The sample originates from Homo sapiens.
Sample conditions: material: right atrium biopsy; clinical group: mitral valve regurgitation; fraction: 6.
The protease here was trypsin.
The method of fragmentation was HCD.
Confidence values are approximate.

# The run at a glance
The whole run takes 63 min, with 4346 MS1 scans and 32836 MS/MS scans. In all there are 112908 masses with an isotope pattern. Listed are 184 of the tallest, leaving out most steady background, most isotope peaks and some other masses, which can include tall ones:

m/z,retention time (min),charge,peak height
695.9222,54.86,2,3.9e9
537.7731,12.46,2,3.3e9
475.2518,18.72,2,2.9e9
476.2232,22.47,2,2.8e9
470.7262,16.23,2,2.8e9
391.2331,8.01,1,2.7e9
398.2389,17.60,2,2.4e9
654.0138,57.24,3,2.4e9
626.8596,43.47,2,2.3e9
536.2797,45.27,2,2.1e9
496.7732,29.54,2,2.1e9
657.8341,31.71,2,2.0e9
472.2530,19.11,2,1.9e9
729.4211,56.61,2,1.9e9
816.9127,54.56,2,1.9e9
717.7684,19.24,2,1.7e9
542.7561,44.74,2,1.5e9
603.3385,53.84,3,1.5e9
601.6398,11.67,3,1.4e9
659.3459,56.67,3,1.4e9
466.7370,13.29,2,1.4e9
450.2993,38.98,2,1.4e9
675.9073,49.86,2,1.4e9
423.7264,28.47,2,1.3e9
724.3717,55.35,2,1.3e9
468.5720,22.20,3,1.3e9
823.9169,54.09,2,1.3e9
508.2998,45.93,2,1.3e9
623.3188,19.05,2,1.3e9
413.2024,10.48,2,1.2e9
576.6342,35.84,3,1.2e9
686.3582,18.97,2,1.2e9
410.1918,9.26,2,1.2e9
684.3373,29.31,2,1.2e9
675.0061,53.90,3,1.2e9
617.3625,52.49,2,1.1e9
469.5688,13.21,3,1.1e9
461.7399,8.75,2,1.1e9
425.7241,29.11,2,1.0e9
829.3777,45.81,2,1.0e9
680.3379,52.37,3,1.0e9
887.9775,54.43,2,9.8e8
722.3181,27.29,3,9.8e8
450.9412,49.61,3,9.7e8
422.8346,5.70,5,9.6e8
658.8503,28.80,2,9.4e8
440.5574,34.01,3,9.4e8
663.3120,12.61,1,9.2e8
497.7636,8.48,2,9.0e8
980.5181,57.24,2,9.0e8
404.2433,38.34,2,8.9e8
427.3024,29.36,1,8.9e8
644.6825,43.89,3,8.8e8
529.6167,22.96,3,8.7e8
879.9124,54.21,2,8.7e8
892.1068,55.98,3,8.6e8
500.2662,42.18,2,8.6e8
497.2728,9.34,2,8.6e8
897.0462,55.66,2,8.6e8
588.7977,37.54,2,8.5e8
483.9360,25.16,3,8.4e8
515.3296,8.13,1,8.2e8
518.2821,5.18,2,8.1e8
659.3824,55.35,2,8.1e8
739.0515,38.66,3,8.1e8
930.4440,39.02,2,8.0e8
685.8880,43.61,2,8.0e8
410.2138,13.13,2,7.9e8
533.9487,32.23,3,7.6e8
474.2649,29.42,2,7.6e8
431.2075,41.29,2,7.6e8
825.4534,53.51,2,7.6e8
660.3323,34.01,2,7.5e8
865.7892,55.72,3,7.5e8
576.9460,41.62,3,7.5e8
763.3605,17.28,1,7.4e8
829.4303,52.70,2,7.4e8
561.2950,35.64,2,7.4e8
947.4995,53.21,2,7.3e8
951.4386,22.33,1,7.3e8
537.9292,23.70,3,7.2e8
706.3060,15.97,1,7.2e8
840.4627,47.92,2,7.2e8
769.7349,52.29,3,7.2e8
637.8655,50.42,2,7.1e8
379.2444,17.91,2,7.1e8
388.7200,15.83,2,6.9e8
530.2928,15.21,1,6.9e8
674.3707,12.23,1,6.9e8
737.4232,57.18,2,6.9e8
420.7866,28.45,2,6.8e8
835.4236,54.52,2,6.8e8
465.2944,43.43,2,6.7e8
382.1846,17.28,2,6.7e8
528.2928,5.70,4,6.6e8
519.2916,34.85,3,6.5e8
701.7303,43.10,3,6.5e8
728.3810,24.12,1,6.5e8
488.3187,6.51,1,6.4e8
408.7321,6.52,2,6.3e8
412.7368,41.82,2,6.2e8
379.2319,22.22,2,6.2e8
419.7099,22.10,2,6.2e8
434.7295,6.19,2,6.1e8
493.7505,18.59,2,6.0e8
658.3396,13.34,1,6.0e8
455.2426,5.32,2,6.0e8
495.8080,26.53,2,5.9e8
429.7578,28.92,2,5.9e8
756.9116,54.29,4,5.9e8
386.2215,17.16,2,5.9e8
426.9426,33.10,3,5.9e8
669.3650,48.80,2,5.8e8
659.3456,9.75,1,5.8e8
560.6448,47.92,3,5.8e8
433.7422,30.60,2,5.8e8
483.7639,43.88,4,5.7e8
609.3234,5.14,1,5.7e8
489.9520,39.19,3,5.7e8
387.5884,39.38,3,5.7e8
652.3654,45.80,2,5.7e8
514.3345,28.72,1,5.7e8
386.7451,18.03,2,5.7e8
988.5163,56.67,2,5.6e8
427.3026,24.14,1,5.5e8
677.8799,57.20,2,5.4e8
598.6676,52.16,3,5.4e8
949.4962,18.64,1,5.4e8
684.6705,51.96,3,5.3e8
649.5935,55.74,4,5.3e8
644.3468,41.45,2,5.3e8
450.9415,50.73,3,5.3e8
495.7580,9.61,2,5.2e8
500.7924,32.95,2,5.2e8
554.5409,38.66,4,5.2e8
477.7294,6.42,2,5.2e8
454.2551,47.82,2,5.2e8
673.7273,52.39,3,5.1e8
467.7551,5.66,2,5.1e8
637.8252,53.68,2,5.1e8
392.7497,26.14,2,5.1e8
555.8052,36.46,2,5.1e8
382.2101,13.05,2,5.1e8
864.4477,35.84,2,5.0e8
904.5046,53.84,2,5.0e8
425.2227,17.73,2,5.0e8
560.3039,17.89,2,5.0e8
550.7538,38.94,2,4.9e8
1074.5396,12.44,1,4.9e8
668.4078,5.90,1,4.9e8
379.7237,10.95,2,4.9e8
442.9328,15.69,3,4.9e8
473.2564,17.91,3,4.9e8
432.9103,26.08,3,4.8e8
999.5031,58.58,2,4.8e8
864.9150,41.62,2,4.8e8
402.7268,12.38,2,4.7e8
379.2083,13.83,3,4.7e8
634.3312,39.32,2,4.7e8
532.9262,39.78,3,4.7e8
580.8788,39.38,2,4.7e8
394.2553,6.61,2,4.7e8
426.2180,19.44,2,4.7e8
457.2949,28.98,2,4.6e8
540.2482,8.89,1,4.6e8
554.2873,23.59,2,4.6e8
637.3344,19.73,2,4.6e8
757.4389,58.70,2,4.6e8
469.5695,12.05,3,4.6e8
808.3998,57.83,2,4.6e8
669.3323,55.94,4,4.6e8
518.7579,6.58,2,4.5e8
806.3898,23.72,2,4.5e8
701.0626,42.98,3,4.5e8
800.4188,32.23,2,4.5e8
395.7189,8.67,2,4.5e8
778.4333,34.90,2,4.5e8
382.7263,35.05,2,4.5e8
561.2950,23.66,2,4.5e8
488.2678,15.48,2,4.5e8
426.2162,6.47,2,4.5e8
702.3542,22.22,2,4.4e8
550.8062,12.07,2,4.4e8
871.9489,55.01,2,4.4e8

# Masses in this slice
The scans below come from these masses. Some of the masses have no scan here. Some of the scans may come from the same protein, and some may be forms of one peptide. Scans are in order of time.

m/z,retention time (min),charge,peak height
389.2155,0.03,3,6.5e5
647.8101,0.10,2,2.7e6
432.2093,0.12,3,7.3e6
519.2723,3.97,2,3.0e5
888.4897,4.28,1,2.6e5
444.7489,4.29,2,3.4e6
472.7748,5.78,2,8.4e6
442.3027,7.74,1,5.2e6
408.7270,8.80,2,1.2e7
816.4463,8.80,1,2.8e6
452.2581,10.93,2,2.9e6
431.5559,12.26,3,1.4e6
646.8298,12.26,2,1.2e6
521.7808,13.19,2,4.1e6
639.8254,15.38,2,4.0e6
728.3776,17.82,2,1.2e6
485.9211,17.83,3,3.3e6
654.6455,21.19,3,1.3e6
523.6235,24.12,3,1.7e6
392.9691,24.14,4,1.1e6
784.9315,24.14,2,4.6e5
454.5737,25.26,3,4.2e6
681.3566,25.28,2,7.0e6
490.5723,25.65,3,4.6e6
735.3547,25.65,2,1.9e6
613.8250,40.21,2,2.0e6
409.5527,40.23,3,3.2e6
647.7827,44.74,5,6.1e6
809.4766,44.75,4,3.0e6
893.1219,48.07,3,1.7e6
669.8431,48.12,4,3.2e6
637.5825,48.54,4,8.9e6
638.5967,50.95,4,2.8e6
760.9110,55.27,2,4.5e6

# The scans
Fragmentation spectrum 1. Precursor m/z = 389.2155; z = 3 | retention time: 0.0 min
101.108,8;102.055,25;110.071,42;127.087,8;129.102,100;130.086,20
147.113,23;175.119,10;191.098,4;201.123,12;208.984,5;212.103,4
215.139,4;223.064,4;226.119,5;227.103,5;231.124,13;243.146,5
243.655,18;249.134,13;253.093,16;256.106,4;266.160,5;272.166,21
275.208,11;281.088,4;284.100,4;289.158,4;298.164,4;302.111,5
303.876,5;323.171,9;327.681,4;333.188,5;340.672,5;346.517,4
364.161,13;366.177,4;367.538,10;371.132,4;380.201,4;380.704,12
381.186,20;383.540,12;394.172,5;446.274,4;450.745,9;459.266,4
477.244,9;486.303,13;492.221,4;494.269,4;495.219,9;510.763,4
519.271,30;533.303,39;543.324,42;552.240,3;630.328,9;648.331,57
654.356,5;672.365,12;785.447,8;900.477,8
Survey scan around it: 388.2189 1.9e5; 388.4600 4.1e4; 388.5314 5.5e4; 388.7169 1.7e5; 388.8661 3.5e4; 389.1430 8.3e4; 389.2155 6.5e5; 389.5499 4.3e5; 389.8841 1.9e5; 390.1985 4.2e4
Marked peaks:
y1 +K	147.113
y2 +K	275.208
y4 +PN	486.303
y4^2	243.655
y5 +G	543.324
y5^2	272.166
y6 +E	672.365
y7 +L	785.447
y8 +D	900.477
y8^2	450.745
y9^2 +H	519.271
y9^3	346.517
b2 +KH	266.160
b3 +D	381.186
b3^2	191.098
b4 +L	494.269
b6^2 +EG	340.672
y1-H2O	129.102
y1-NH3	130.086
y6-H2O	654.356
y6-H2O^2	327.681
y9-NH3^2	510.763
b2-NH3	249.134
b3-NH3	364.161
b4-NH3	477.244
a1	101.108
p-NH3^3	383.540
int. PN	212.103
int. NK	243.146
int. HD	253.093
int. HDL	366.177
int. HDLE	495.219
imm. E	102.055
imm. H	110.071
Match: KHDLEGPNKK - 0.99
Source protein: Isoform 2 of Spectrin beta chain, erythrocytic (SPTB, P11277-2)

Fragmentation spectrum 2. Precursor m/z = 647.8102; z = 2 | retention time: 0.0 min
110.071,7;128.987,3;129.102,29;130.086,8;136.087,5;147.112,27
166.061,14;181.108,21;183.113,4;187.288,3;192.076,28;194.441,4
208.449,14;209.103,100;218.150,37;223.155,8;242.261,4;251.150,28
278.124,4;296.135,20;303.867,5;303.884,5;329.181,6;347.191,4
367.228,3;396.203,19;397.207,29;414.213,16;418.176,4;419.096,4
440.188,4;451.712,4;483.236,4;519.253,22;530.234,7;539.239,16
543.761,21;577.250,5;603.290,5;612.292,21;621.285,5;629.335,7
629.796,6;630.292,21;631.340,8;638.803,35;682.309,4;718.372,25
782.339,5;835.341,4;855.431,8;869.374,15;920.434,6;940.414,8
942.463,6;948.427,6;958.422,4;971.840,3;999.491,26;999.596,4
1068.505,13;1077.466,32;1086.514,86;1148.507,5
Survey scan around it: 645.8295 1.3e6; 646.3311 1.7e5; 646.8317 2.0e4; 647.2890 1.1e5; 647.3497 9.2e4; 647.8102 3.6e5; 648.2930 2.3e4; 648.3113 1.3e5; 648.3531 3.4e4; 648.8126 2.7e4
Marked peaks:
y1 +K	147.112
y2 +A	218.150
y3 +E	347.191
y7	631.340
y8 +S	718.372
y9 +H	855.431
y10 +S	942.463
y11 +G	999.491
y12 +S	1086.514
y12^2	543.761
y13^2 +H	612.292
b2 +AH	209.103
b3 +S	296.135
b5 +GS	440.188
b6 +H	577.250
b10	835.341
b10^2	418.176
b11 +L	948.427
b12 +E	1077.466
b12^2	539.239
b13 +A	1148.507
y1-H2O	129.102
y1-NH3	130.086
y3-H2O	329.181
y12-H2O	1068.505
y13-H2O^2	603.290
b3-H2O	278.124
b12-H2O^2	530.234
a2	181.108
a11	920.434
p-H2O^2	638.803
imm. H	110.071
Match: AHSGSHSGGGLEAK - 0.99
Source protein: Armadillo repeat-containing X-linked protein 1 (ARMCX1, Q9P291)

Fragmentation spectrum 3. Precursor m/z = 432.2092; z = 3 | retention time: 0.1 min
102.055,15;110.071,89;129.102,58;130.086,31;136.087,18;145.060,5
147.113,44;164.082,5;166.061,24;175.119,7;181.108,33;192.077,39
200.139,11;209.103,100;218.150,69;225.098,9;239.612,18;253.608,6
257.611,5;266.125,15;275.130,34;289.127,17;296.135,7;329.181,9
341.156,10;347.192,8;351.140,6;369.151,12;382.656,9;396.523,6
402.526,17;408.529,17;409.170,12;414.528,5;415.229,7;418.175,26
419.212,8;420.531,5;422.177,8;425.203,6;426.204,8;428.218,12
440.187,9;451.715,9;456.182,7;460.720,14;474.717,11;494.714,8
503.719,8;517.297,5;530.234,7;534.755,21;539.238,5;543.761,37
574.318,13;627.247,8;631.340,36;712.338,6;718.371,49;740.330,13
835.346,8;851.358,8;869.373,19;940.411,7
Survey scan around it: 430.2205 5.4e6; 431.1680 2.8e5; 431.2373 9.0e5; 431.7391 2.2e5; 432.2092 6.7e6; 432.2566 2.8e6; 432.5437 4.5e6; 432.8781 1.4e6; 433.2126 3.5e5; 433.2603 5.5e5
Same neutral mass as scan 2, at another charge and at about the same time. Shared peaks include scan 2's b10^2, b12^2, y1, y2, y3, y7, y8 and y12^2.
Marked peaks:
y1 +K	147.113
y2 +A	218.150
y3 +E	347.192
y5 +GL	517.297
y6 +G	574.318
y7 +G	631.340
y8 +S	718.371
y9^2 +H	428.218
y12^2 +SGS	543.761
y13^3 +H	408.529
b2 +AH	209.103
b3 +S	296.135
b5 +GS	440.187
b6^2 +H	289.127
b10	835.346
b10^2	418.175
b11^2 +L	474.717
b12^2 +E	539.238
y1-H2O	129.102
y1-NH3	130.086
y2-H2O	200.139
y3-H2O	329.181
y9-H2O^2	419.212
y12-H2O^2	534.755
b5-H2O	422.177
b10-H2O^2	409.170
b12-H2O^2	530.234
a2	181.108
p-H2O^3	426.204
int. SG	145.060
int. HS	225.098
int. HSGS	369.151
imm. E	102.055
imm. H	110.071
Match: AHSGSHSGGGLEAK - 0.99
Source protein: Armadillo repeat-containing X-linked protein 1 (ARMCX1, Q9P291)

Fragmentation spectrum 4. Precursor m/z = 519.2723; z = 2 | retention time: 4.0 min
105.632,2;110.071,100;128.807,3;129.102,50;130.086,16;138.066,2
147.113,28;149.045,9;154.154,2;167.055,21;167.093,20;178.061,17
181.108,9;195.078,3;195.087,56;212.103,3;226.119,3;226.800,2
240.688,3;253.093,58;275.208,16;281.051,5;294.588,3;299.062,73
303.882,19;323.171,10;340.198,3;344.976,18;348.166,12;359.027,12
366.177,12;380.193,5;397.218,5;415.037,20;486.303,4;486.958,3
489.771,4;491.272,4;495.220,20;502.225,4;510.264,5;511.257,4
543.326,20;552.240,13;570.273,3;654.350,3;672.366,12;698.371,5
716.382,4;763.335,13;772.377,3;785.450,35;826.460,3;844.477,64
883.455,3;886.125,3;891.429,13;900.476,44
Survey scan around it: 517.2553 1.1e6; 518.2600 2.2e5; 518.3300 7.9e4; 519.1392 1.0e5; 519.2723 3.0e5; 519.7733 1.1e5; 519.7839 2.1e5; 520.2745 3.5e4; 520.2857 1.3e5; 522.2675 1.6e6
Compared with scan 1, this peptide measures about 128.09 Da lighter. The peaks in common include scan 1's y1, y2, y4, y5, y6, y7 and y8. Shifted by that mass: scan 1's b3 to 253.093 (b2 here), b4 to 366.177 (b3 here).
Marked peaks:
y1 +K	147.113
y2 +K	275.208
y4 +PN	486.303
y5 +G	543.326
y6 +E	672.366
y7 +L	785.450
y8 +D	900.476
b2 +HD	253.093
b3 +L	366.177
b4 +E	495.220
b5 +G	552.240
b7 +PN	763.335
b8 +K	891.429
y1-H2O	129.102
y1-NH3	130.086
y6-H2O	654.350
y8-NH3	883.455
b3-H2O	348.166
p-H2O^2	510.264
int. PN	212.103
int. PNK	340.198
int. GPNK	397.218
imm. H	110.071
Match: HDLEGPNKK - 0.99
Source protein: Isoform 2 of Spectrin beta chain, erythrocytic (SPTB, P11277-2)

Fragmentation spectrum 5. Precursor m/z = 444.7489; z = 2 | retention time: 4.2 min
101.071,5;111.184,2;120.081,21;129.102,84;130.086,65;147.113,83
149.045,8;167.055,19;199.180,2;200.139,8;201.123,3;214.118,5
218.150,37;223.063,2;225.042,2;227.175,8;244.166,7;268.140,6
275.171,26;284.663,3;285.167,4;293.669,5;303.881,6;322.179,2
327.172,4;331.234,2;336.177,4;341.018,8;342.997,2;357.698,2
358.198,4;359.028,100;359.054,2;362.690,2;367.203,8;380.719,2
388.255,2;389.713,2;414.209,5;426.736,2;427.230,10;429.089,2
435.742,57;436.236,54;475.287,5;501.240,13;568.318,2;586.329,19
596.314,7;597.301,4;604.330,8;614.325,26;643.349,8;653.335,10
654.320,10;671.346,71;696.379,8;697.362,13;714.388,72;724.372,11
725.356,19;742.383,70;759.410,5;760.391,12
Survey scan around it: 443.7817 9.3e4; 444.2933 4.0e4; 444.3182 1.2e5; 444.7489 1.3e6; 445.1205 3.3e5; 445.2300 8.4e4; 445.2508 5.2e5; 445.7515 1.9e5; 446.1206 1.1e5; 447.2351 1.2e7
Marked peaks:
y1 +K	147.113
y2 +A	218.150
y3 +G	275.171
y4 +L	388.255
y5 +S	475.287
y6 +E	604.330
y7^2 +R	380.719
b2 +QR	285.167
b3 +E	414.209
b4 +S	501.240
b5 +L	614.325
b6 +G	671.346
b6^2	336.177
b7 +A	742.383
y1-H2O	129.102
y1-NH3	130.086
y2-H2O	200.139
y2-NH3	201.123
b2-NH3	268.140
b5-H2O	596.314
b5-NH3	597.301
b6-H2O	653.335
b6-NH3	654.320
b6-H2O^2	327.172
b7-H2O	724.372
b7-NH3	725.356
b7-H2O^2	362.690
a1	101.071
a5	586.329
a6	643.349
a7	714.388
p-H2O^2	435.742
p-NH3^2	436.236
Match: QRESLGAK - 0.99
Source protein: 2-oxoadipate dehydrogenase complex component E1 (DHTKD1, Q96HY7)

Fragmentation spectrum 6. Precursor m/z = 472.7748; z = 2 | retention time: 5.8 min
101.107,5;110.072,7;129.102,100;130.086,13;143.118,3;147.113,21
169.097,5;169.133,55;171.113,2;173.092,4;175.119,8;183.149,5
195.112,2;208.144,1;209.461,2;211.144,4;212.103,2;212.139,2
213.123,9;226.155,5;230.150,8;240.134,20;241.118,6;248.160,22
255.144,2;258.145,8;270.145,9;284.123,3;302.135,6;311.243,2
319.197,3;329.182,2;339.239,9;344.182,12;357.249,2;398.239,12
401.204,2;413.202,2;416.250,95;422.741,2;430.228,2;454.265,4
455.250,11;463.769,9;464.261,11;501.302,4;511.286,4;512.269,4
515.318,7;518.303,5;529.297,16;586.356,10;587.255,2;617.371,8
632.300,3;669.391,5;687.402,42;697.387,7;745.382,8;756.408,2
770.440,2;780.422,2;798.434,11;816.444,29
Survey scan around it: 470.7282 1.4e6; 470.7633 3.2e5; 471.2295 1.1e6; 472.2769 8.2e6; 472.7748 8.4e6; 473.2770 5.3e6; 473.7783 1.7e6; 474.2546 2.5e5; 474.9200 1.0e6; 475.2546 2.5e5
Marked peaks:
y1 +K	147.113
y2 +T	248.160
y3 +A	319.197
y4 +P	416.250
y5 +V	515.318
y6 +A	586.356
y7 +T	687.402
y8 +E	816.444
b2 +KE	258.145
b4 +TA	430.228
b5 +V	529.297
b7 +PA	697.387
b8 +T	798.434
y1-H2O	129.102
y1-NH3	130.086
y4-H2O	398.239
y7-H2O	669.391
b2-H2O	240.134
b2-NH3	241.118
b4-NH3	413.202
b5-H2O	511.286
b5-NH3	512.269
b8-H2O	780.422
a1	101.107
a2	230.150
a5	501.302
a8	770.440
p-H2O^2	463.769
p-NH3^2	464.261
int. AV-CO	143.118
int. PA	169.097
int. AV	171.113
int. TA	173.092
int. PAT	270.145
int. ETA-H2O	284.123
int. ETA	302.135
int. ETAV	401.204
Match: KETAVPATK - 0.99
Source protein: Echinoderm microtubule-associated protein-like 1 (EML1, O00423)

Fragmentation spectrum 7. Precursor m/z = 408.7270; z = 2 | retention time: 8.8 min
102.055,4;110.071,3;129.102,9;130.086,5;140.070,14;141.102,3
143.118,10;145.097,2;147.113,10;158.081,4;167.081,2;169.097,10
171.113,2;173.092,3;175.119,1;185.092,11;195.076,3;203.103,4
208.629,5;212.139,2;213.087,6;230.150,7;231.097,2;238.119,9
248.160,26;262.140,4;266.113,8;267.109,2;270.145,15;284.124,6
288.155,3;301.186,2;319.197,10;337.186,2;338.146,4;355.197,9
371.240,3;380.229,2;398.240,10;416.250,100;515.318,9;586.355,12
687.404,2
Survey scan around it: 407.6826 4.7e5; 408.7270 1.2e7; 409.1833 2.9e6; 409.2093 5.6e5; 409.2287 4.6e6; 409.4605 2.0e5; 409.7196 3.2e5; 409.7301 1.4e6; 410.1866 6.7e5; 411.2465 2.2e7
Relative to scan 6, the neutral mass is about 128.10 Da lighter. Recurring here: that scan's y1, y2, y3, y4, y5, y6 and y7.
Marked peaks:
y1 +K	147.113
y2 +T	248.160
y3 +A	319.197
y4 +P	416.250
y4^2	208.629
y5 +V	515.318
y6 +A	586.355
y7 +T	687.404
b2 +ET	231.097
y1-H2O	129.102
y1-NH3	130.086
y2-H2O	230.150
y3-H2O	301.186
y4-H2O	398.240
b2-H2O	213.087
b3-H2O	284.124
a1	102.055
a2	203.103
int. PA-CO	141.102
int. AV-CO	143.118
int. TA-CO	145.097
int. PA	169.097
int. AV	171.113
int. TA	173.092
int. PAT	270.145
Match: ETAVPATK - 0.99
Source protein: Echinoderm microtubule-associated protein-like 1 (EML1, O00423)

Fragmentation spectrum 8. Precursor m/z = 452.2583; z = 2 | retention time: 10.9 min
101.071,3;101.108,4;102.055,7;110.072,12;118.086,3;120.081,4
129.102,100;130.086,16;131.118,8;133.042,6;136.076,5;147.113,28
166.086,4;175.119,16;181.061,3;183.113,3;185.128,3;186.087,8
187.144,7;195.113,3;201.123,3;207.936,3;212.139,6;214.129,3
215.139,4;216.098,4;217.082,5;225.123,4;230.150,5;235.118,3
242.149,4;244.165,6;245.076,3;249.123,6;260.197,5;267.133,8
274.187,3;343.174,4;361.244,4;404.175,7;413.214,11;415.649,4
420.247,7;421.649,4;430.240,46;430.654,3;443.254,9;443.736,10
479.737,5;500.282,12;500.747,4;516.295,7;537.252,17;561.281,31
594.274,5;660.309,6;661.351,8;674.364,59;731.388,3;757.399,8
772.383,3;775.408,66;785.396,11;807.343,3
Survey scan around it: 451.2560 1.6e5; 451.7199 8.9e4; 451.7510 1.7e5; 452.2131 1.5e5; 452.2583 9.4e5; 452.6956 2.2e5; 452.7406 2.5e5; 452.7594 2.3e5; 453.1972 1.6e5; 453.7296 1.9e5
Marked peaks:
y1 +R	175.119
y4 +PGT	430.240
y5 +M	561.281
y6 +I	674.364
y7 +T	775.408
b2 +KT	230.150
y4-NH3	413.214
y7-H2O	757.399
b2-H2O	212.139
a1	101.108
p-H2O^2	443.254
Match: KTIMPGTR - 0.99
Source protein: Four and a half LIM domains protein 2 (FHL2, Q14192)

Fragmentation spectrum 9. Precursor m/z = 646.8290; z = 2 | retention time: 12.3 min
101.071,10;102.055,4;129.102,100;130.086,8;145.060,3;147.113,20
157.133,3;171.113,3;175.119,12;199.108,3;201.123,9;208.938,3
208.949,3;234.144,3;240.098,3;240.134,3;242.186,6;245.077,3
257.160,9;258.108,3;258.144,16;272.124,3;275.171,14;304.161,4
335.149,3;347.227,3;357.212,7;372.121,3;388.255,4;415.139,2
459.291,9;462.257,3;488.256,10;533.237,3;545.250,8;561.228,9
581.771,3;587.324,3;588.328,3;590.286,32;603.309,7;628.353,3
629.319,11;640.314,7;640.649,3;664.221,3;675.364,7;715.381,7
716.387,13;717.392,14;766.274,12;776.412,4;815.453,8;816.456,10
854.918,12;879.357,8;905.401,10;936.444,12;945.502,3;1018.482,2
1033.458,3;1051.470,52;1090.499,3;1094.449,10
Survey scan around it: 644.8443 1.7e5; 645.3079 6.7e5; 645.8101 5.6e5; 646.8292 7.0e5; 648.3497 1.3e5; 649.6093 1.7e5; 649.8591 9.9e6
Marked peaks:
y1 +K	147.113
y2 +Q	275.171
y3 +L	388.255
y4 +A	459.291
y6 +TD	675.364
y7 +T	776.412
y8 +C(cam)	936.444
y9 +D	1051.470
y10^2 +K	590.286
b2 +IK	242.186
b3 +D	357.212
b8	905.401
b9 +L	1018.482
y1-H2O	129.102
y1-NH3	130.086
y2-H2O	257.160
y2-NH3	258.144
y9-H2O	1033.458
y10-NH3^2	581.771
imm. Q	101.071
Match: IKDC(cam)TTDALQK - 0.99
Source protein: Coiled-coil domain-containing protein 141 (CCDC141, Q6ZP82)

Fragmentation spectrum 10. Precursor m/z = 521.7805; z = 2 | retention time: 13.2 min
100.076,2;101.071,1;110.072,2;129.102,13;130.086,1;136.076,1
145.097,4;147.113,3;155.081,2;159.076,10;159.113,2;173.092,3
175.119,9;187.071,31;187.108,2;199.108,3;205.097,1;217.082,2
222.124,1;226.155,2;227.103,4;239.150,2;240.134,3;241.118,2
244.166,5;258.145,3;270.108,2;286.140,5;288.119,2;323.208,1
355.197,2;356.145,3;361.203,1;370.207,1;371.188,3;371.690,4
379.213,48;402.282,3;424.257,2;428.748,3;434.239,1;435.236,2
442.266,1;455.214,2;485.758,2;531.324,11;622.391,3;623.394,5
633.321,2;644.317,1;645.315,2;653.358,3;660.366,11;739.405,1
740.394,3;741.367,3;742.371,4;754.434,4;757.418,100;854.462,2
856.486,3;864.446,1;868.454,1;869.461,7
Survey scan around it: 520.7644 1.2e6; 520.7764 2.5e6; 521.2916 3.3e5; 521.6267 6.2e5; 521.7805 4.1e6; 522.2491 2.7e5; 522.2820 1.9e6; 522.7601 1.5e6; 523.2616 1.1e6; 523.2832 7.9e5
Marked peaks:
y1 +R	175.119
y3 +VK	402.282
y4 +E	531.324
y5 +E	660.366
y6 +P	757.418
y6^2	379.213
y7 +V	856.486
y7^2	428.748
b2 +DA	187.071
b3 +V	286.140
y6-H2O	739.405
y6-NH3	740.394
y6-H2O^2	370.207
a2	159.076
a3	258.145
int. PE-CO	199.108
int. PE	227.103
int. PEE	356.145
int. VPEE	455.214
Match: DAVPEEVKR - 0.99
Source protein: von Willebrand factor A domain-containing protein 8 (VWA8, A3KMH1)

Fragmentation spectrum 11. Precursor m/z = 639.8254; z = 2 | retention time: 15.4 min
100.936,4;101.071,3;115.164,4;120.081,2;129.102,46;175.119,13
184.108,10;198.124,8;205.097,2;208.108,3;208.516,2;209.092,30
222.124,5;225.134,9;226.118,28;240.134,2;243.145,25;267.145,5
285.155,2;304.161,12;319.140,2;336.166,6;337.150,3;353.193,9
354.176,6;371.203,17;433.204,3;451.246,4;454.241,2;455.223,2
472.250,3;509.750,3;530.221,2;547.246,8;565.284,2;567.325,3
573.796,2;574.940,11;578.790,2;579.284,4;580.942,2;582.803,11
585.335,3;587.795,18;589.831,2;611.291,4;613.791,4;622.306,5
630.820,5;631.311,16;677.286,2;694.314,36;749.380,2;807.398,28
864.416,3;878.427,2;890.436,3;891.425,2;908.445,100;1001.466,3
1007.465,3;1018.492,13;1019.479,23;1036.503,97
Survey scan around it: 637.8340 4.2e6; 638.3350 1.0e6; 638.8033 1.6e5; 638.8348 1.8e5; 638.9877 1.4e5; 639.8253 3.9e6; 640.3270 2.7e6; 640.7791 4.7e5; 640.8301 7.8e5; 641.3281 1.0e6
Marked peaks:
y1 +R	175.119
y2 +E	304.161
y3 +E	433.204
y4 +N	547.246
y5 +F	694.314
y6 +I	807.398
y7 +T	908.445
y8 +Q	1036.503
y9^2 +K	582.803
b2 +NK	243.145
b3 +Q	371.203
b4 +T	472.250
b5 +I	585.335
y4-NH3	530.221
y5-NH3	677.286
y7-H2O	890.436
y7-NH3	891.425
y8-H2O	1018.492
y8-NH3	1019.479
y8-H2O^2	509.750
y9-H2O^2	573.796
b2-H2O	225.134
b2-NH3	226.118
b3-H2O	353.193
b3-NH3	354.176
b4-H2O	454.241
b4-NH3	455.223
b5-H2O	567.325
p-H2O^2	630.820
p-NH3^2	631.311
imm. Q	101.071
imm. F	120.081
Match: NKQTIFNEER - 0.99
Source protein: Coiled-coil domain-containing protein 141 (CCDC141, Q6ZP82)

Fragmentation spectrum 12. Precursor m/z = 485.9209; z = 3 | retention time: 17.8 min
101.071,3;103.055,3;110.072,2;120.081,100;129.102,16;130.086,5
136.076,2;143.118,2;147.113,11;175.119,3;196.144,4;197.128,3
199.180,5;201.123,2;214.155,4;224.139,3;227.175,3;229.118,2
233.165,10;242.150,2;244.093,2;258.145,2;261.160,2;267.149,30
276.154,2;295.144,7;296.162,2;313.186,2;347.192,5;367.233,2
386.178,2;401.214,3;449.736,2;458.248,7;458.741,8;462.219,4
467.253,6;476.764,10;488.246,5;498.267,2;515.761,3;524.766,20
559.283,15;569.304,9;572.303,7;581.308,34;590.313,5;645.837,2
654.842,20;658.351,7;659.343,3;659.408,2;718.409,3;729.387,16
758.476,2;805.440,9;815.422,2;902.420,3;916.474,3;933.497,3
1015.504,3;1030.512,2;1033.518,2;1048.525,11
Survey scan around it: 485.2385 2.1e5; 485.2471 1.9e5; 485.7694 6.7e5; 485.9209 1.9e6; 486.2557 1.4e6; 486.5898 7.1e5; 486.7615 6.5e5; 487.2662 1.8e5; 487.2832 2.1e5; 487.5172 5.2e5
Marked peaks:
y1 +K	147.113
y2 +E	276.154
y3 +A	347.192
y4 +D	462.219
y5 +K	590.313
y6 +K	718.409
y7 +S	805.440
y8 +Q	933.497
y8^2	467.253
y9 +D	1048.525
y9^2	524.766
y10^2 +I	581.308
y11^2 +F	654.842
b2 +FF	295.144
y1-H2O	129.102
y1-NH3	130.086
y2-H2O	258.145
y5-H2O	572.303
y8-NH3	916.474
y8-H2O^2	458.248
y8-NH3^2	458.741
y9-H2O	1030.512
y9-H2O^2	515.761
y11-H2O^2	645.837
a2	267.149
int. ID-CO	201.123
int. ID	229.118
int. FI-CO	233.165
int. DQ	244.093
int. FI	261.160
imm. Q	101.071
imm. F	120.081
Match: FFIDQSKKDAEK - 0.99
Source protein: Heat shock protein 75 kDa, mitochondrial (TRAP1, Q12931)

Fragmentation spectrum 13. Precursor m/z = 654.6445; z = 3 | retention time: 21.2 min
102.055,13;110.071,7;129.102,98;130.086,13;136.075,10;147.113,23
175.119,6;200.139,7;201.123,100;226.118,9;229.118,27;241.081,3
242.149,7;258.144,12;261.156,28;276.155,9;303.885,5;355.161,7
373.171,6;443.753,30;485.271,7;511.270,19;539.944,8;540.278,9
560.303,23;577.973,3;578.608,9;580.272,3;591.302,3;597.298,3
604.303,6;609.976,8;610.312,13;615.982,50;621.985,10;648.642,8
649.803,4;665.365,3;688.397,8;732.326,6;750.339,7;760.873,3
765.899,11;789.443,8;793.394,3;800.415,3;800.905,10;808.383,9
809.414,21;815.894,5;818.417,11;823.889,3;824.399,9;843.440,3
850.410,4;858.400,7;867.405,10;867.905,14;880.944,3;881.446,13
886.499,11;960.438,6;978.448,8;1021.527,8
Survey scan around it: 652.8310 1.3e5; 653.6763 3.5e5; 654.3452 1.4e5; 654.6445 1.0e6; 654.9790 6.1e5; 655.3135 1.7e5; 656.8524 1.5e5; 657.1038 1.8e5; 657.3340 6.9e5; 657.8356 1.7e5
Marked peaks:
y1 +K	147.113
y2 +N	261.156
y5 +GIE	560.303
y6 +K	688.397
y7 +T	789.443
y8 +P	886.499
y8^2	443.753
y12^2	649.803
y15^2 +GYK	823.889
y16^2 +S	867.405
y16^3	578.608
b2 +DL	229.118
b4 +SG	373.171
b8	808.383
y1-H2O	129.102
y1-NH3	130.086
y4-H2O	485.271
y16-H3PO4^2	818.417
y16-H2O^2	858.400
b4-H2O	355.161
b10-H3PO4	978.448
a2	201.123
p-H3PO4^3	621.985
p-H2O^3	648.642
int. LSG	258.144
imm. E	102.055
imm. Y	136.075
y16^2 13C	867.905
Match: DLSGYKGSST(ph)PTKGIENK - 0.75; or DLSGYKGSS(ph)TPTKGIENK - 0.20
Source protein: C-Jun-amino-terminal kinase-interacting protein 4 (SPAG9, O60271)

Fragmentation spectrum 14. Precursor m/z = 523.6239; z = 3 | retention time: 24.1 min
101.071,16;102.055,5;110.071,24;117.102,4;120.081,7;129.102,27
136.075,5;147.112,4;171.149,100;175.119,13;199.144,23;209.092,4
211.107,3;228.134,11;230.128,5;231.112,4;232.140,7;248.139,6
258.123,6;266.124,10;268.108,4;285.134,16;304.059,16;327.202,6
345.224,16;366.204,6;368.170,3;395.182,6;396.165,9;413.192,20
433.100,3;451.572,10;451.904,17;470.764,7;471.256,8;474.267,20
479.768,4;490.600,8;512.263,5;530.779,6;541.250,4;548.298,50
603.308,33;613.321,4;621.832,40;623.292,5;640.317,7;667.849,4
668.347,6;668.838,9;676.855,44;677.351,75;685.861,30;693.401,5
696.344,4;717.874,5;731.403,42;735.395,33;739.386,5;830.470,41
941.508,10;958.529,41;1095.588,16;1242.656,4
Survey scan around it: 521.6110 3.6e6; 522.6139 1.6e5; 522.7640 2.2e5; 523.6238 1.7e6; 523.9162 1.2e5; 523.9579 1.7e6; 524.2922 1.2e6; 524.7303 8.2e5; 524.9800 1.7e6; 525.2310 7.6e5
Marked peaks:
y1 +R	175.119
y2 +G	232.140
y3 +L	345.224
y5 +EE	603.308
y6 +K	731.403
y6^2	366.204
y7 +V	830.470
y8 +Q	958.529
y8^2	479.768
y10 +FH	1242.656
y10^2	621.832
y11^2 +Q	685.861
y12^2 +V	735.395
y12^3	490.600
b2 +VV	199.144
b3 +Q	327.202
b4 +F	474.267
b6 +HQ	739.386
b9 +VKE	1095.588
b9^2	548.298
y8-NH3	941.508
y8-H2O^2	470.764
y8-NH3^2	471.256
y10-NH3^2	613.321
y11-H2O^2	676.855
y11-NH3^2	677.351
a2	171.149
int. VQ	228.134
int. HQ	266.124
int. FH	285.134
int. QFH	413.192
int. VQFH	512.263
int. QFHQ	541.250
imm. Q	101.071
imm. E	102.055
imm. H	110.071
imm. F	120.081
Match: VVQFHQVKEELGR - 0.99
Source protein: Coiled-coil domain-containing protein 141 (CCDC141, Q6ZP82)

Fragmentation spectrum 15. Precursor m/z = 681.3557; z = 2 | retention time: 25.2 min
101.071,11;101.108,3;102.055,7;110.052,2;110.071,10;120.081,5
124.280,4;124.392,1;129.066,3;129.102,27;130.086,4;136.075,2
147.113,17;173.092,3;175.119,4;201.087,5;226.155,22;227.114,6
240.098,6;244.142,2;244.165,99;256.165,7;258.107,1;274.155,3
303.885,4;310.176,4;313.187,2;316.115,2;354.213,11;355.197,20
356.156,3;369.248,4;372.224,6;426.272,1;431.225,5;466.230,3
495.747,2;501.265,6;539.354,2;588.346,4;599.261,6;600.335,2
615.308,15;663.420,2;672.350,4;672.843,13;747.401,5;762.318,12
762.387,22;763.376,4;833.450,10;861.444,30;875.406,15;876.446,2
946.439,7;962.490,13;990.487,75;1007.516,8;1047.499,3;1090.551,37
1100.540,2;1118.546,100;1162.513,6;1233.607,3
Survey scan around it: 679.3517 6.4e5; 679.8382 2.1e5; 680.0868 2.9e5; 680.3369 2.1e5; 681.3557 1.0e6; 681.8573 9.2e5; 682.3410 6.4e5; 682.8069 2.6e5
Marked peaks:
y1 +K	147.113
y2 +P	244.165
y3 +Q	372.224
y4 +E	501.265
y5 +V	600.335
y6 +F	747.401
y7 +E	876.446
b2 +SR	244.142
b5 +ELE	615.308
b7 +FV	861.444
b7^2	431.225
b8 +E	990.487
b8^2	495.747
b9 +Q	1118.546
y1-H2O	129.102
y1-NH3	130.086
y2-H2O	226.155
y3-H2O	354.213
y3-NH3	355.197
b2-NH3	227.114
b3-NH3	356.156
b9-H2O	1100.540
a7	833.450
a8	962.490
a9	1090.551
p-H2O^2	672.350
p-NH3^2	672.843
int. EQ-H2O	240.098
int. EQ	258.107
imm. Q	101.071
imm. K	101.108
imm. E	102.055
imm. F	120.081
Match: SRELEFVEQPK - 0.99
Source protein: Coiled-coil domain-containing protein 141 (CCDC141, Q6ZP82)

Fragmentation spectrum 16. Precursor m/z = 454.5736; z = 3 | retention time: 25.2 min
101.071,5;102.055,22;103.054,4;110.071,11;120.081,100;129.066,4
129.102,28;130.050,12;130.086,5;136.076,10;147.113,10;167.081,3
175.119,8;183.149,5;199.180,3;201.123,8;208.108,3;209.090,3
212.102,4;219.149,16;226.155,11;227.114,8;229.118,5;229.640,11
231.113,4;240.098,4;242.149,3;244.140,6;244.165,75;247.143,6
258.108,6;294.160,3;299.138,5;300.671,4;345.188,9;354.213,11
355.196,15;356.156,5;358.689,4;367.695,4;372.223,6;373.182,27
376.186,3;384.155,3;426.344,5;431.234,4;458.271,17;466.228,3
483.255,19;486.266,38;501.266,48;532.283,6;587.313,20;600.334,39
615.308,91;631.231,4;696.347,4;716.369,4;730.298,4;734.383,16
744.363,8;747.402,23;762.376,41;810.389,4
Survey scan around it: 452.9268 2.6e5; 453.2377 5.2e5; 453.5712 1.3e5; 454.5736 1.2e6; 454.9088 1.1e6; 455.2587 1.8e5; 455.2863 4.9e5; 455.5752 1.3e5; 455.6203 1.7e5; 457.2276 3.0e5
Same neutral mass as scan 15, at another charge and at about the same time. Recurring here: that scan's b2, b5, y1, y2, y3, y4, y5 and y6.
Marked peaks:
y1 +K	147.113
y2 +P	244.165
y3 +Q	372.223
y4 +E	501.266
y5 +V	600.334
y5^2	300.671
y6 +F	747.402
b2 +SR	244.140
b3 +E	373.182
b4 +L	486.266
b5 +E	615.308
b6 +F	762.376
y1-H2O	129.102
y1-NH3	130.086
y2-H2O	226.155
y3-H2O	354.213
y3-NH3	355.196
y4-H2O	483.255
b2-NH3	227.114
b3-NH3	356.156
b6-H2O	744.363
a3	345.188
a4	458.271
a5	587.313
a6	734.383
int. VE-CO	201.123
int. FV-CO	219.149
int. VE	229.118
int. EQ-H2O	240.098
int. FV	247.143
int. EQ	258.108
int. EFV	376.186
imm. Q	101.071
imm. E	102.055
imm. F	120.081
Match: SRELEFVEQPK - 0.99
Source protein: Coiled-coil domain-containing protein 141 (CCDC141, Q6ZP82)

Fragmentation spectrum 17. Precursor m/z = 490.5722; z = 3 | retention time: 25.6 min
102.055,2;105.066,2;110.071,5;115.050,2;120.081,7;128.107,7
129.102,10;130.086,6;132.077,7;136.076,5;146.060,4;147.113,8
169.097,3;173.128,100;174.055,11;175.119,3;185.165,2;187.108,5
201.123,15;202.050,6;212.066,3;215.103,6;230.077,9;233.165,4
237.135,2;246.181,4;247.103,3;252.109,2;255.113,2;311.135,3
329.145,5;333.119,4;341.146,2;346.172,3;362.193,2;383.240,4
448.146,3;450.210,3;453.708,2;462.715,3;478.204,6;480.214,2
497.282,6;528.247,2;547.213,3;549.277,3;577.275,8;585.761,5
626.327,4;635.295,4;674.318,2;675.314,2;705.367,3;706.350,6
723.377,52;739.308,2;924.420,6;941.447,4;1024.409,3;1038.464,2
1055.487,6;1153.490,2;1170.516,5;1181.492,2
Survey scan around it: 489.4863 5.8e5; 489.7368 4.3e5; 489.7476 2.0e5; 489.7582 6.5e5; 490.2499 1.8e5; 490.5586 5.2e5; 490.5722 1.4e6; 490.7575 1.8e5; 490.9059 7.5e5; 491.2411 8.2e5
Marked peaks:
y1 +K	147.113
y2 +V	246.181
y3 +H	383.240
y4 +N	497.282
y5 +E	626.327
y6 +P	723.377
y6^2	362.193
y7 +W(diox)	941.447
y8 +N	1055.487
y8^2	528.247
y9 +D	1170.516
y9^2	585.761
y10^2 +V	635.295
b2 +SI	201.123
y1-H2O	129.102
y1-NH3	130.086
y6-H2O	705.367
y6-NH3	706.350
y7-NH3	924.420
y7-NH3^2	462.715
y8-NH3	1038.464
y9-NH3	1153.490
a2	173.128
int. VD-CO	187.108
int. VD	215.103
int. DN	230.077
int. HV	237.135
int. NH	252.109
int. VDN	329.145
int. NW(diox)	333.119
int. PEN	341.146
int. DNW(diox)	448.146
int. PENH	478.204
int. VDNW(diox)	547.213
int. PENHV	577.275
imm. E	102.055
imm. H	110.071
Match: SIVDNW(diox)PENHVK - 0.90
Source protein: NAD-dependent malic enzyme, mitochondrial (ME2, P23368)

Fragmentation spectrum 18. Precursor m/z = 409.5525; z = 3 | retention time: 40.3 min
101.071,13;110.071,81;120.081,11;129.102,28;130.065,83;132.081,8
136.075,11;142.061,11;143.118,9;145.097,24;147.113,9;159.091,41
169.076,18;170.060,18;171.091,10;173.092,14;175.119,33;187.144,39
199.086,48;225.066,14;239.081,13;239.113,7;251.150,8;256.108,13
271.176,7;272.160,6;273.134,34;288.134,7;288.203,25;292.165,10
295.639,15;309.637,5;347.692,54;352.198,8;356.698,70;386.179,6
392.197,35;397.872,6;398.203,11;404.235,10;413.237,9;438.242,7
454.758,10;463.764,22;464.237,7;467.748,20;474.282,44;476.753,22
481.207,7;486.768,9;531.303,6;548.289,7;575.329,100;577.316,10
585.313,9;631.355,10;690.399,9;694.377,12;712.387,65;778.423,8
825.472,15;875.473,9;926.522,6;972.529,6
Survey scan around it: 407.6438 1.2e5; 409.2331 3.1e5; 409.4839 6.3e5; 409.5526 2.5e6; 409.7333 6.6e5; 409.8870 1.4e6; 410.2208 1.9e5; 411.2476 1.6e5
Marked peaks:
y1 +R	175.119
y2 +I	288.203
y3 +W	474.282
y4 +T	575.329
y5 +H	712.387
y5^2	356.698
y6 +I	825.472
y6^2	413.237
y7 +T	926.522
y7^2	463.764
y2-NH3	271.176
y5-H2O	694.377
y5-H2O^2	347.692
y6-H2O^2	404.235
y7-H2O^2	454.758
y8-NH3^2	548.289
a2	273.134
int. HT	239.113
int. IH	251.150
int. WT	288.134
int. TIH	352.198
imm. H	110.071
imm. W	159.091
Match: NWTIHTWIR - 0.99
Source protein: Small ribosomal subunit protein mS27 (MRPS27, Q92552)

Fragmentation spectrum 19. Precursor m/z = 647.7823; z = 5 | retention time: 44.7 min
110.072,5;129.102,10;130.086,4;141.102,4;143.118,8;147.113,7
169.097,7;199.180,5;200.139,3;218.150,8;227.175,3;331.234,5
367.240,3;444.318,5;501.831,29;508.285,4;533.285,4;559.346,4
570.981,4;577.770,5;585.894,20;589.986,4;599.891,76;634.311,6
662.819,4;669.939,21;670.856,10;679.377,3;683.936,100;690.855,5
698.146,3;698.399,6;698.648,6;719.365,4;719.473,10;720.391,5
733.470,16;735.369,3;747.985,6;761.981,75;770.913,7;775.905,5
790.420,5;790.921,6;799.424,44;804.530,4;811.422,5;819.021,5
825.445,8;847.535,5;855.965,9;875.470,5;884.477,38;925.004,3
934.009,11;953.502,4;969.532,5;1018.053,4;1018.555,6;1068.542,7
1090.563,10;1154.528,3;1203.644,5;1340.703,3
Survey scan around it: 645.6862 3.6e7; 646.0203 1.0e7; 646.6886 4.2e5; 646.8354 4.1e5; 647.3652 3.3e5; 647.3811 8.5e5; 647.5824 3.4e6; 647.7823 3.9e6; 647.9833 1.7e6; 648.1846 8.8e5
Marked peaks:
y1 +K	147.113
y2 +A	218.150
y3 +L	331.234
y4 +I	444.318
y5 +D	559.346
y7 +HE	825.445
y8 +Q	953.502
y9 +H	1090.563
y10 +L	1203.644
y11 +H	1340.703
y11^2	670.856
y12^2 +V	720.391
y13^2 +T	770.913
y14^2 +G	799.424
y14^3	533.285
y15^2 +I	855.965
y15^3	570.981
y16^2 +G	884.477
y16^3	589.986
y17^2 +V	934.009
y18^2 +A	969.532
y19^2 +P	1018.053
b9^2	501.831
b10^3 +P	367.240
b11^2 +V	599.891
b13^2 +PA	683.936
b14^2 +V	733.470
b15^2 +G	761.981
y1-H2O	129.102
y1-NH3	130.086
y2-H2O	200.139
y14-H2O^2	790.420
y16-H2O^2	875.470
y17-H2O^2	925.004
int. PA-CO	141.102
int. PA	169.097
int. IL-CO	199.180
int. IL	227.175
imm. H	110.072
y14-H2O^2 13C	790.921
y19^2 13C	1018.555
Match: LRLVGRPPLPVPAVGIGTVHLHQHEDILAK isolated at M+2 - 0.99
Source protein: 2-oxoadipate dehydrogenase complex component E1 (DHTKD1, Q96HY7)

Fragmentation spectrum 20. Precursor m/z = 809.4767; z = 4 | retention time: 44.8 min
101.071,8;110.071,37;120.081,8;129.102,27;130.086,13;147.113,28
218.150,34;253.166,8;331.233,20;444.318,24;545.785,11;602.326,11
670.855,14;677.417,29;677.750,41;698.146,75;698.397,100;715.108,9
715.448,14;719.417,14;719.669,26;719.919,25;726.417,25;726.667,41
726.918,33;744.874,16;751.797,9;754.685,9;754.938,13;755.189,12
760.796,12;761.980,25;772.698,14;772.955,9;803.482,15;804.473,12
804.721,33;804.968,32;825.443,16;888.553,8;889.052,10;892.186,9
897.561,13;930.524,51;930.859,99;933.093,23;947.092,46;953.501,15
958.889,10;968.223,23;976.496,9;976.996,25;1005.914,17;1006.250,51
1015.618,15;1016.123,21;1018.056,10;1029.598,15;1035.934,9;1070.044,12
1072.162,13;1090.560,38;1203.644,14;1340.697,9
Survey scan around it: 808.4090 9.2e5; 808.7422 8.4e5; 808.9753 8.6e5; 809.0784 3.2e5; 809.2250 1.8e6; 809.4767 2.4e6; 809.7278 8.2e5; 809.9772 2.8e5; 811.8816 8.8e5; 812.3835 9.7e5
Marked peaks:
y1 +K	147.113
y2 +A	218.150
y3 +L	331.233
y4 +I	444.318
y7 +HED	825.443
y8 +Q	953.501
y9 +H	1090.560
y9^2	545.785
y10 +L	1203.644
y10^2	602.326
y11 +H	1340.697
y11^2	670.855
y19^2	1018.056
b15^2	761.980
b18^2 +IGT	897.561
b19^2 +V	947.092
b20^2 +H	1015.618
b20^3	677.417
b21^2 +L	1072.162
b21^3	715.108
b22^3 +H	760.796
b23^3 +Q	803.482
b25^3 +HE	892.186
b26^3 +D	930.524
b27^3 +I	968.223
b28^3 +L	1005.914
b29^3 +A	1029.598
y1-H2O	129.102
y1-NH3	130.086
b2-NH3	253.166
b18-H2O^2	888.553
b18-NH3^2	889.052
p-H2O^4	804.473
p-NH3^4	804.721
imm. Q	101.071
imm. H	110.071
b20^3 13C	677.750
b21^3 13C	715.448
p-NH3^4 13C	804.968
b26^3 13C	930.859
b28^3 13C	1006.250
b20^2 13C	1016.123
Match: LRLVGRPPLPVPAVGIGTVHLHQHEDILAK isolated at M+2 - 0.90
Source protein: 2-oxoadipate dehydrogenase complex component E1 (DHTKD1, Q96HY7)

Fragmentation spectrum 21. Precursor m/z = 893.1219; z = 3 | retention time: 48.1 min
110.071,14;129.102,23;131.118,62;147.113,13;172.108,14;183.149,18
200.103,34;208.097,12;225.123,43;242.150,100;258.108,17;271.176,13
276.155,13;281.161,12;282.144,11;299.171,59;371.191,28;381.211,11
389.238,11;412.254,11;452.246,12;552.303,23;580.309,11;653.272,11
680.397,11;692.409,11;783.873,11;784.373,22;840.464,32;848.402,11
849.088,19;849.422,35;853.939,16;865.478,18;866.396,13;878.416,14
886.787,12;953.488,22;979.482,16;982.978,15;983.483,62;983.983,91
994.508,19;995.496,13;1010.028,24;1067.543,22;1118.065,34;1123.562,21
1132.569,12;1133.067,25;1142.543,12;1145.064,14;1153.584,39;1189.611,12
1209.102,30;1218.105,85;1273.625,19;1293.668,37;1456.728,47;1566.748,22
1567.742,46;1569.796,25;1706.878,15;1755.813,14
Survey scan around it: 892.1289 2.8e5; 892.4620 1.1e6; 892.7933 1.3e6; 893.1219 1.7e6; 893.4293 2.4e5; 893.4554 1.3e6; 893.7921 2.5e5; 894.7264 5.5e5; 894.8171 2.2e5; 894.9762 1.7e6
Marked peaks:
y1 +K	147.113
y2 +E	276.155
y3 +I	389.238
y4 +Y	552.303
y5 +K	680.397
y7 +GQ	865.478
y9 +EE	1123.562
y11 +GL	1293.668
y12 +Y	1456.728
y14 +HL	1706.878
y14^2	853.939
y16^2 +AQ	953.488
y17^2 +L	1010.028
y18^2 +D	1067.543
y19^2 +T	1118.065
y20^2 +A	1153.584
y21^2 +E	1218.105
b2 +IQ	242.150
b3 +E	371.191
y1-H2O	129.102
y20-NH3^2	1145.064
y21-H2O^2	1209.102
y22-NH3^2	1273.625
b2-NH3	225.123
p-H2O^3	886.787
int. AQ-CO	172.108
int. AQ	200.103
int. QE	258.108
imm. H	110.071
Match: IQEATDLAQHLYGLEEGQKYIEK isolated at M+1 - 0.99
Source protein: Coiled-coil domain-containing protein 141 (CCDC141, Q6ZP82)

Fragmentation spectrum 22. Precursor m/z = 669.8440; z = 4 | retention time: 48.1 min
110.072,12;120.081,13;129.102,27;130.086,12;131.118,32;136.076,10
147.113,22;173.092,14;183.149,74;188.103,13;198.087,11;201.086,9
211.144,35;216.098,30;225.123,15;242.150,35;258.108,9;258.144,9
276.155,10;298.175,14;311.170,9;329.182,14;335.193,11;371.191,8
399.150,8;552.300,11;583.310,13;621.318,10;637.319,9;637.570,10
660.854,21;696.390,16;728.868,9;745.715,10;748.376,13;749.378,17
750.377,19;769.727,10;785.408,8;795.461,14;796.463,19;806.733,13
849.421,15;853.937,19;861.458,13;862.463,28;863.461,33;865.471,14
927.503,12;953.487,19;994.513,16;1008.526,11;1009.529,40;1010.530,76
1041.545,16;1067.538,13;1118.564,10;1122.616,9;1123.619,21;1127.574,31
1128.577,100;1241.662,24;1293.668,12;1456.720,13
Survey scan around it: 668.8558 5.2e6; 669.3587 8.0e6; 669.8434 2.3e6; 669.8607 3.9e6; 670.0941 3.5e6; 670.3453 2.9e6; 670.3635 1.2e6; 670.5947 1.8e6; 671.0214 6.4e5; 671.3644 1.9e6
Marked peaks:
y1 +K	147.113
y2 +E	276.155
y4 +YI	552.300
y7 +GQK	865.471
y8 +E	994.513
y11 +GLE	1293.668
y12 +Y	1456.720
y12^2	728.868
y13^2 +L	785.408
y14^2 +H	853.937
y16^2 +AQ	953.487
y18^2 +DL	1067.538
y19^3 +T	745.715
b2 +IQ	242.150
b3 +E	371.191
y1-H2O	129.102
y1-NH3	130.086
y2-H2O	258.144
b2-NH3	225.123
imm. H	110.072
imm. Y	136.076
Match: IQEATDLAQHLYGLEEGQKYIEK - 0.99
Source protein: Coiled-coil domain-containing protein 141 (CCDC141, Q6ZP82)

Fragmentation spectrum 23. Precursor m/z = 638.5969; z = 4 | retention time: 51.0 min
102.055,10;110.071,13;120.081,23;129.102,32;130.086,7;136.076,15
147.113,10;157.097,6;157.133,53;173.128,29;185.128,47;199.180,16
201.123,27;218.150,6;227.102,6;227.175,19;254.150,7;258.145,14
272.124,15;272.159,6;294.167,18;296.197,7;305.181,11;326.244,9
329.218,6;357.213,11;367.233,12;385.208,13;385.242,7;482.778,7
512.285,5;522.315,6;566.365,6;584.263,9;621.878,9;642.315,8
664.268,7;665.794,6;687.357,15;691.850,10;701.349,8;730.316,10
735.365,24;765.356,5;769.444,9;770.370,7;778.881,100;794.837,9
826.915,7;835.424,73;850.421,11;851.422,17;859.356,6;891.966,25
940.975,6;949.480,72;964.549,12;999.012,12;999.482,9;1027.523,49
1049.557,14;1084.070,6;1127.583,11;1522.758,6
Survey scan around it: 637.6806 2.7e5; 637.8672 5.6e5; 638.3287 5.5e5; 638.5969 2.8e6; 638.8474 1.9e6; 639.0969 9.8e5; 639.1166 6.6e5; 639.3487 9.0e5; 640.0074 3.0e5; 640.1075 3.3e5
Marked peaks:
y1 +K	147.113
y2 +A	218.150
y3 +S	305.181
y7	765.356
y11^2	642.315
y12^2 +V	691.850
y13^2 +S	735.365
y14^2 +S	778.881
y15^2 +I	835.424
y16^2 +I	891.966
y17^2 +D	949.480
y18^2 +V	999.012
y19^2 +G	1027.523
y20^2 +L	1084.070
y21^2 +S	1127.583
b2 +LA	185.128
b4 +LS	385.242
b8	769.444
y1-H2O	129.102
y1-NH3	130.086
y2-NH3	201.123
y14-NH3^2	770.370
y15-NH3^2	826.915
y17-NH3^2	940.975
b4-H2O	367.233
a2	157.133
int. GV	157.097
int. II-CO	199.180
int. II	227.175
int. ALS-H2O	254.150
int. SLG	258.145
int. GVD	272.124
int. ALS	272.159
int. SLGV	357.213
int. LGVD	385.208
imm. H	110.071
Match: LALSLGVDIISSVQRPHC(cam)SNVSAK - 0.99
Source protein: Coiled-coil domain-containing protein 141 (CCDC141, Q6ZP82)

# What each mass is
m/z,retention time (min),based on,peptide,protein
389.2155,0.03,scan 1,KHDLEGPNKK,SPTB
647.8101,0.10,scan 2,AHSGSHSGGGLEAK,ARMCX1
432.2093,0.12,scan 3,AHSGSHSGGGLEAK,ARMCX1
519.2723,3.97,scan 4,HDLEGPNKK,SPTB
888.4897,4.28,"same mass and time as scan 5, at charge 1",QRESLGAK,DHTKD1
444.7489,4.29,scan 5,QRESLGAK,DHTKD1
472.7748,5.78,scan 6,KETAVPATK,EML1
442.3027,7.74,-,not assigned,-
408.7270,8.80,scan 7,ETAVPATK,EML1
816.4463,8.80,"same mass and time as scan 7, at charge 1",ETAVPATK,EML1
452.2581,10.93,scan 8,KTIMPGTR,FHL2
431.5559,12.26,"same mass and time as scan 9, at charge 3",IKDC(cam)TTDALQK,CCDC141
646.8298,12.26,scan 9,IKDC(cam)TTDALQK,CCDC141
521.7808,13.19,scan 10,DAVPEEVKR,VWA8
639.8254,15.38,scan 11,NKQTIFNEER,CCDC141
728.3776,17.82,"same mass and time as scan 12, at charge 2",FFIDQSKKDAEK,TRAP1
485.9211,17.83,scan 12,FFIDQSKKDAEK,TRAP1
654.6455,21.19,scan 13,DLSGYKGSST(ph)PTKGIENK (site uncertain),SPAG9
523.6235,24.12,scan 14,VVQFHQVKEELGR,CCDC141
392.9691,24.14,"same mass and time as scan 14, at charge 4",VVQFHQVKEELGR,CCDC141
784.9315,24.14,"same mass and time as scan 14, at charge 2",VVQFHQVKEELGR,CCDC141
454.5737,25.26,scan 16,SRELEFVEQPK,CCDC141
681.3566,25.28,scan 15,SRELEFVEQPK,CCDC141
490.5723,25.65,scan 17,SIVDNW(diox)PENHVK,ME2
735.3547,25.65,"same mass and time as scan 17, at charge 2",SIVDNW(diox)PENHVK,ME2
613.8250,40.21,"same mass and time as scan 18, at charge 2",NWTIHTWIR,MRPS27
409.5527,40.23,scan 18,NWTIHTWIR,MRPS27
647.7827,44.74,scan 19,LRLVGRPPLPVPAVGIGTVHLHQHEDILAK isolated at M+2,DHTKD1
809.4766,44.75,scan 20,LRLVGRPPLPVPAVGIGTVHLHQHEDILAK isolated at M+2,DHTKD1
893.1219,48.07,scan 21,IQEATDLAQHLYGLEEGQKYIEK isolated at M+1,CCDC141
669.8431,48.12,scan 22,IQEATDLAQHLYGLEEGQKYIEK,CCDC141
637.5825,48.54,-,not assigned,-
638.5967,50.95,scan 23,LALSLGVDIISSVQRPHC(cam)SNVSAK,CCDC141
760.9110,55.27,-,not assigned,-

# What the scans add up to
- Scans 1 and 4: 2 peptides of Isoform 2 of Spectrin beta chain, erythrocytic (SPTB, P11277-2). These scans cover residues 2188-2197 of its 2328 residues.
- Scans 5, 19 and 20: 2 peptides of 2-oxoadipate dehydrogenase complex component E1 (DHTKD1, Q96HY7). These scans cover residues 819-826 and 887-916 of its 919 residues.
- Scans 6 and 7: 2 peptides of Echinoderm microtubule-associated protein-like 1 (EML1, O00423). These scans cover residues 119-127 of its 815 residues.
- Scans 9, 11, 14, 15, 16, 21, 22 and 23: 6 peptides of Coiled-coil domain-containing protein 141 (CCDC141, Q6ZP82). These scans cover residues 400-410, 789-801, 805-815, 843-866, 1070-1092 and 1147-1156 of its 1530 residues.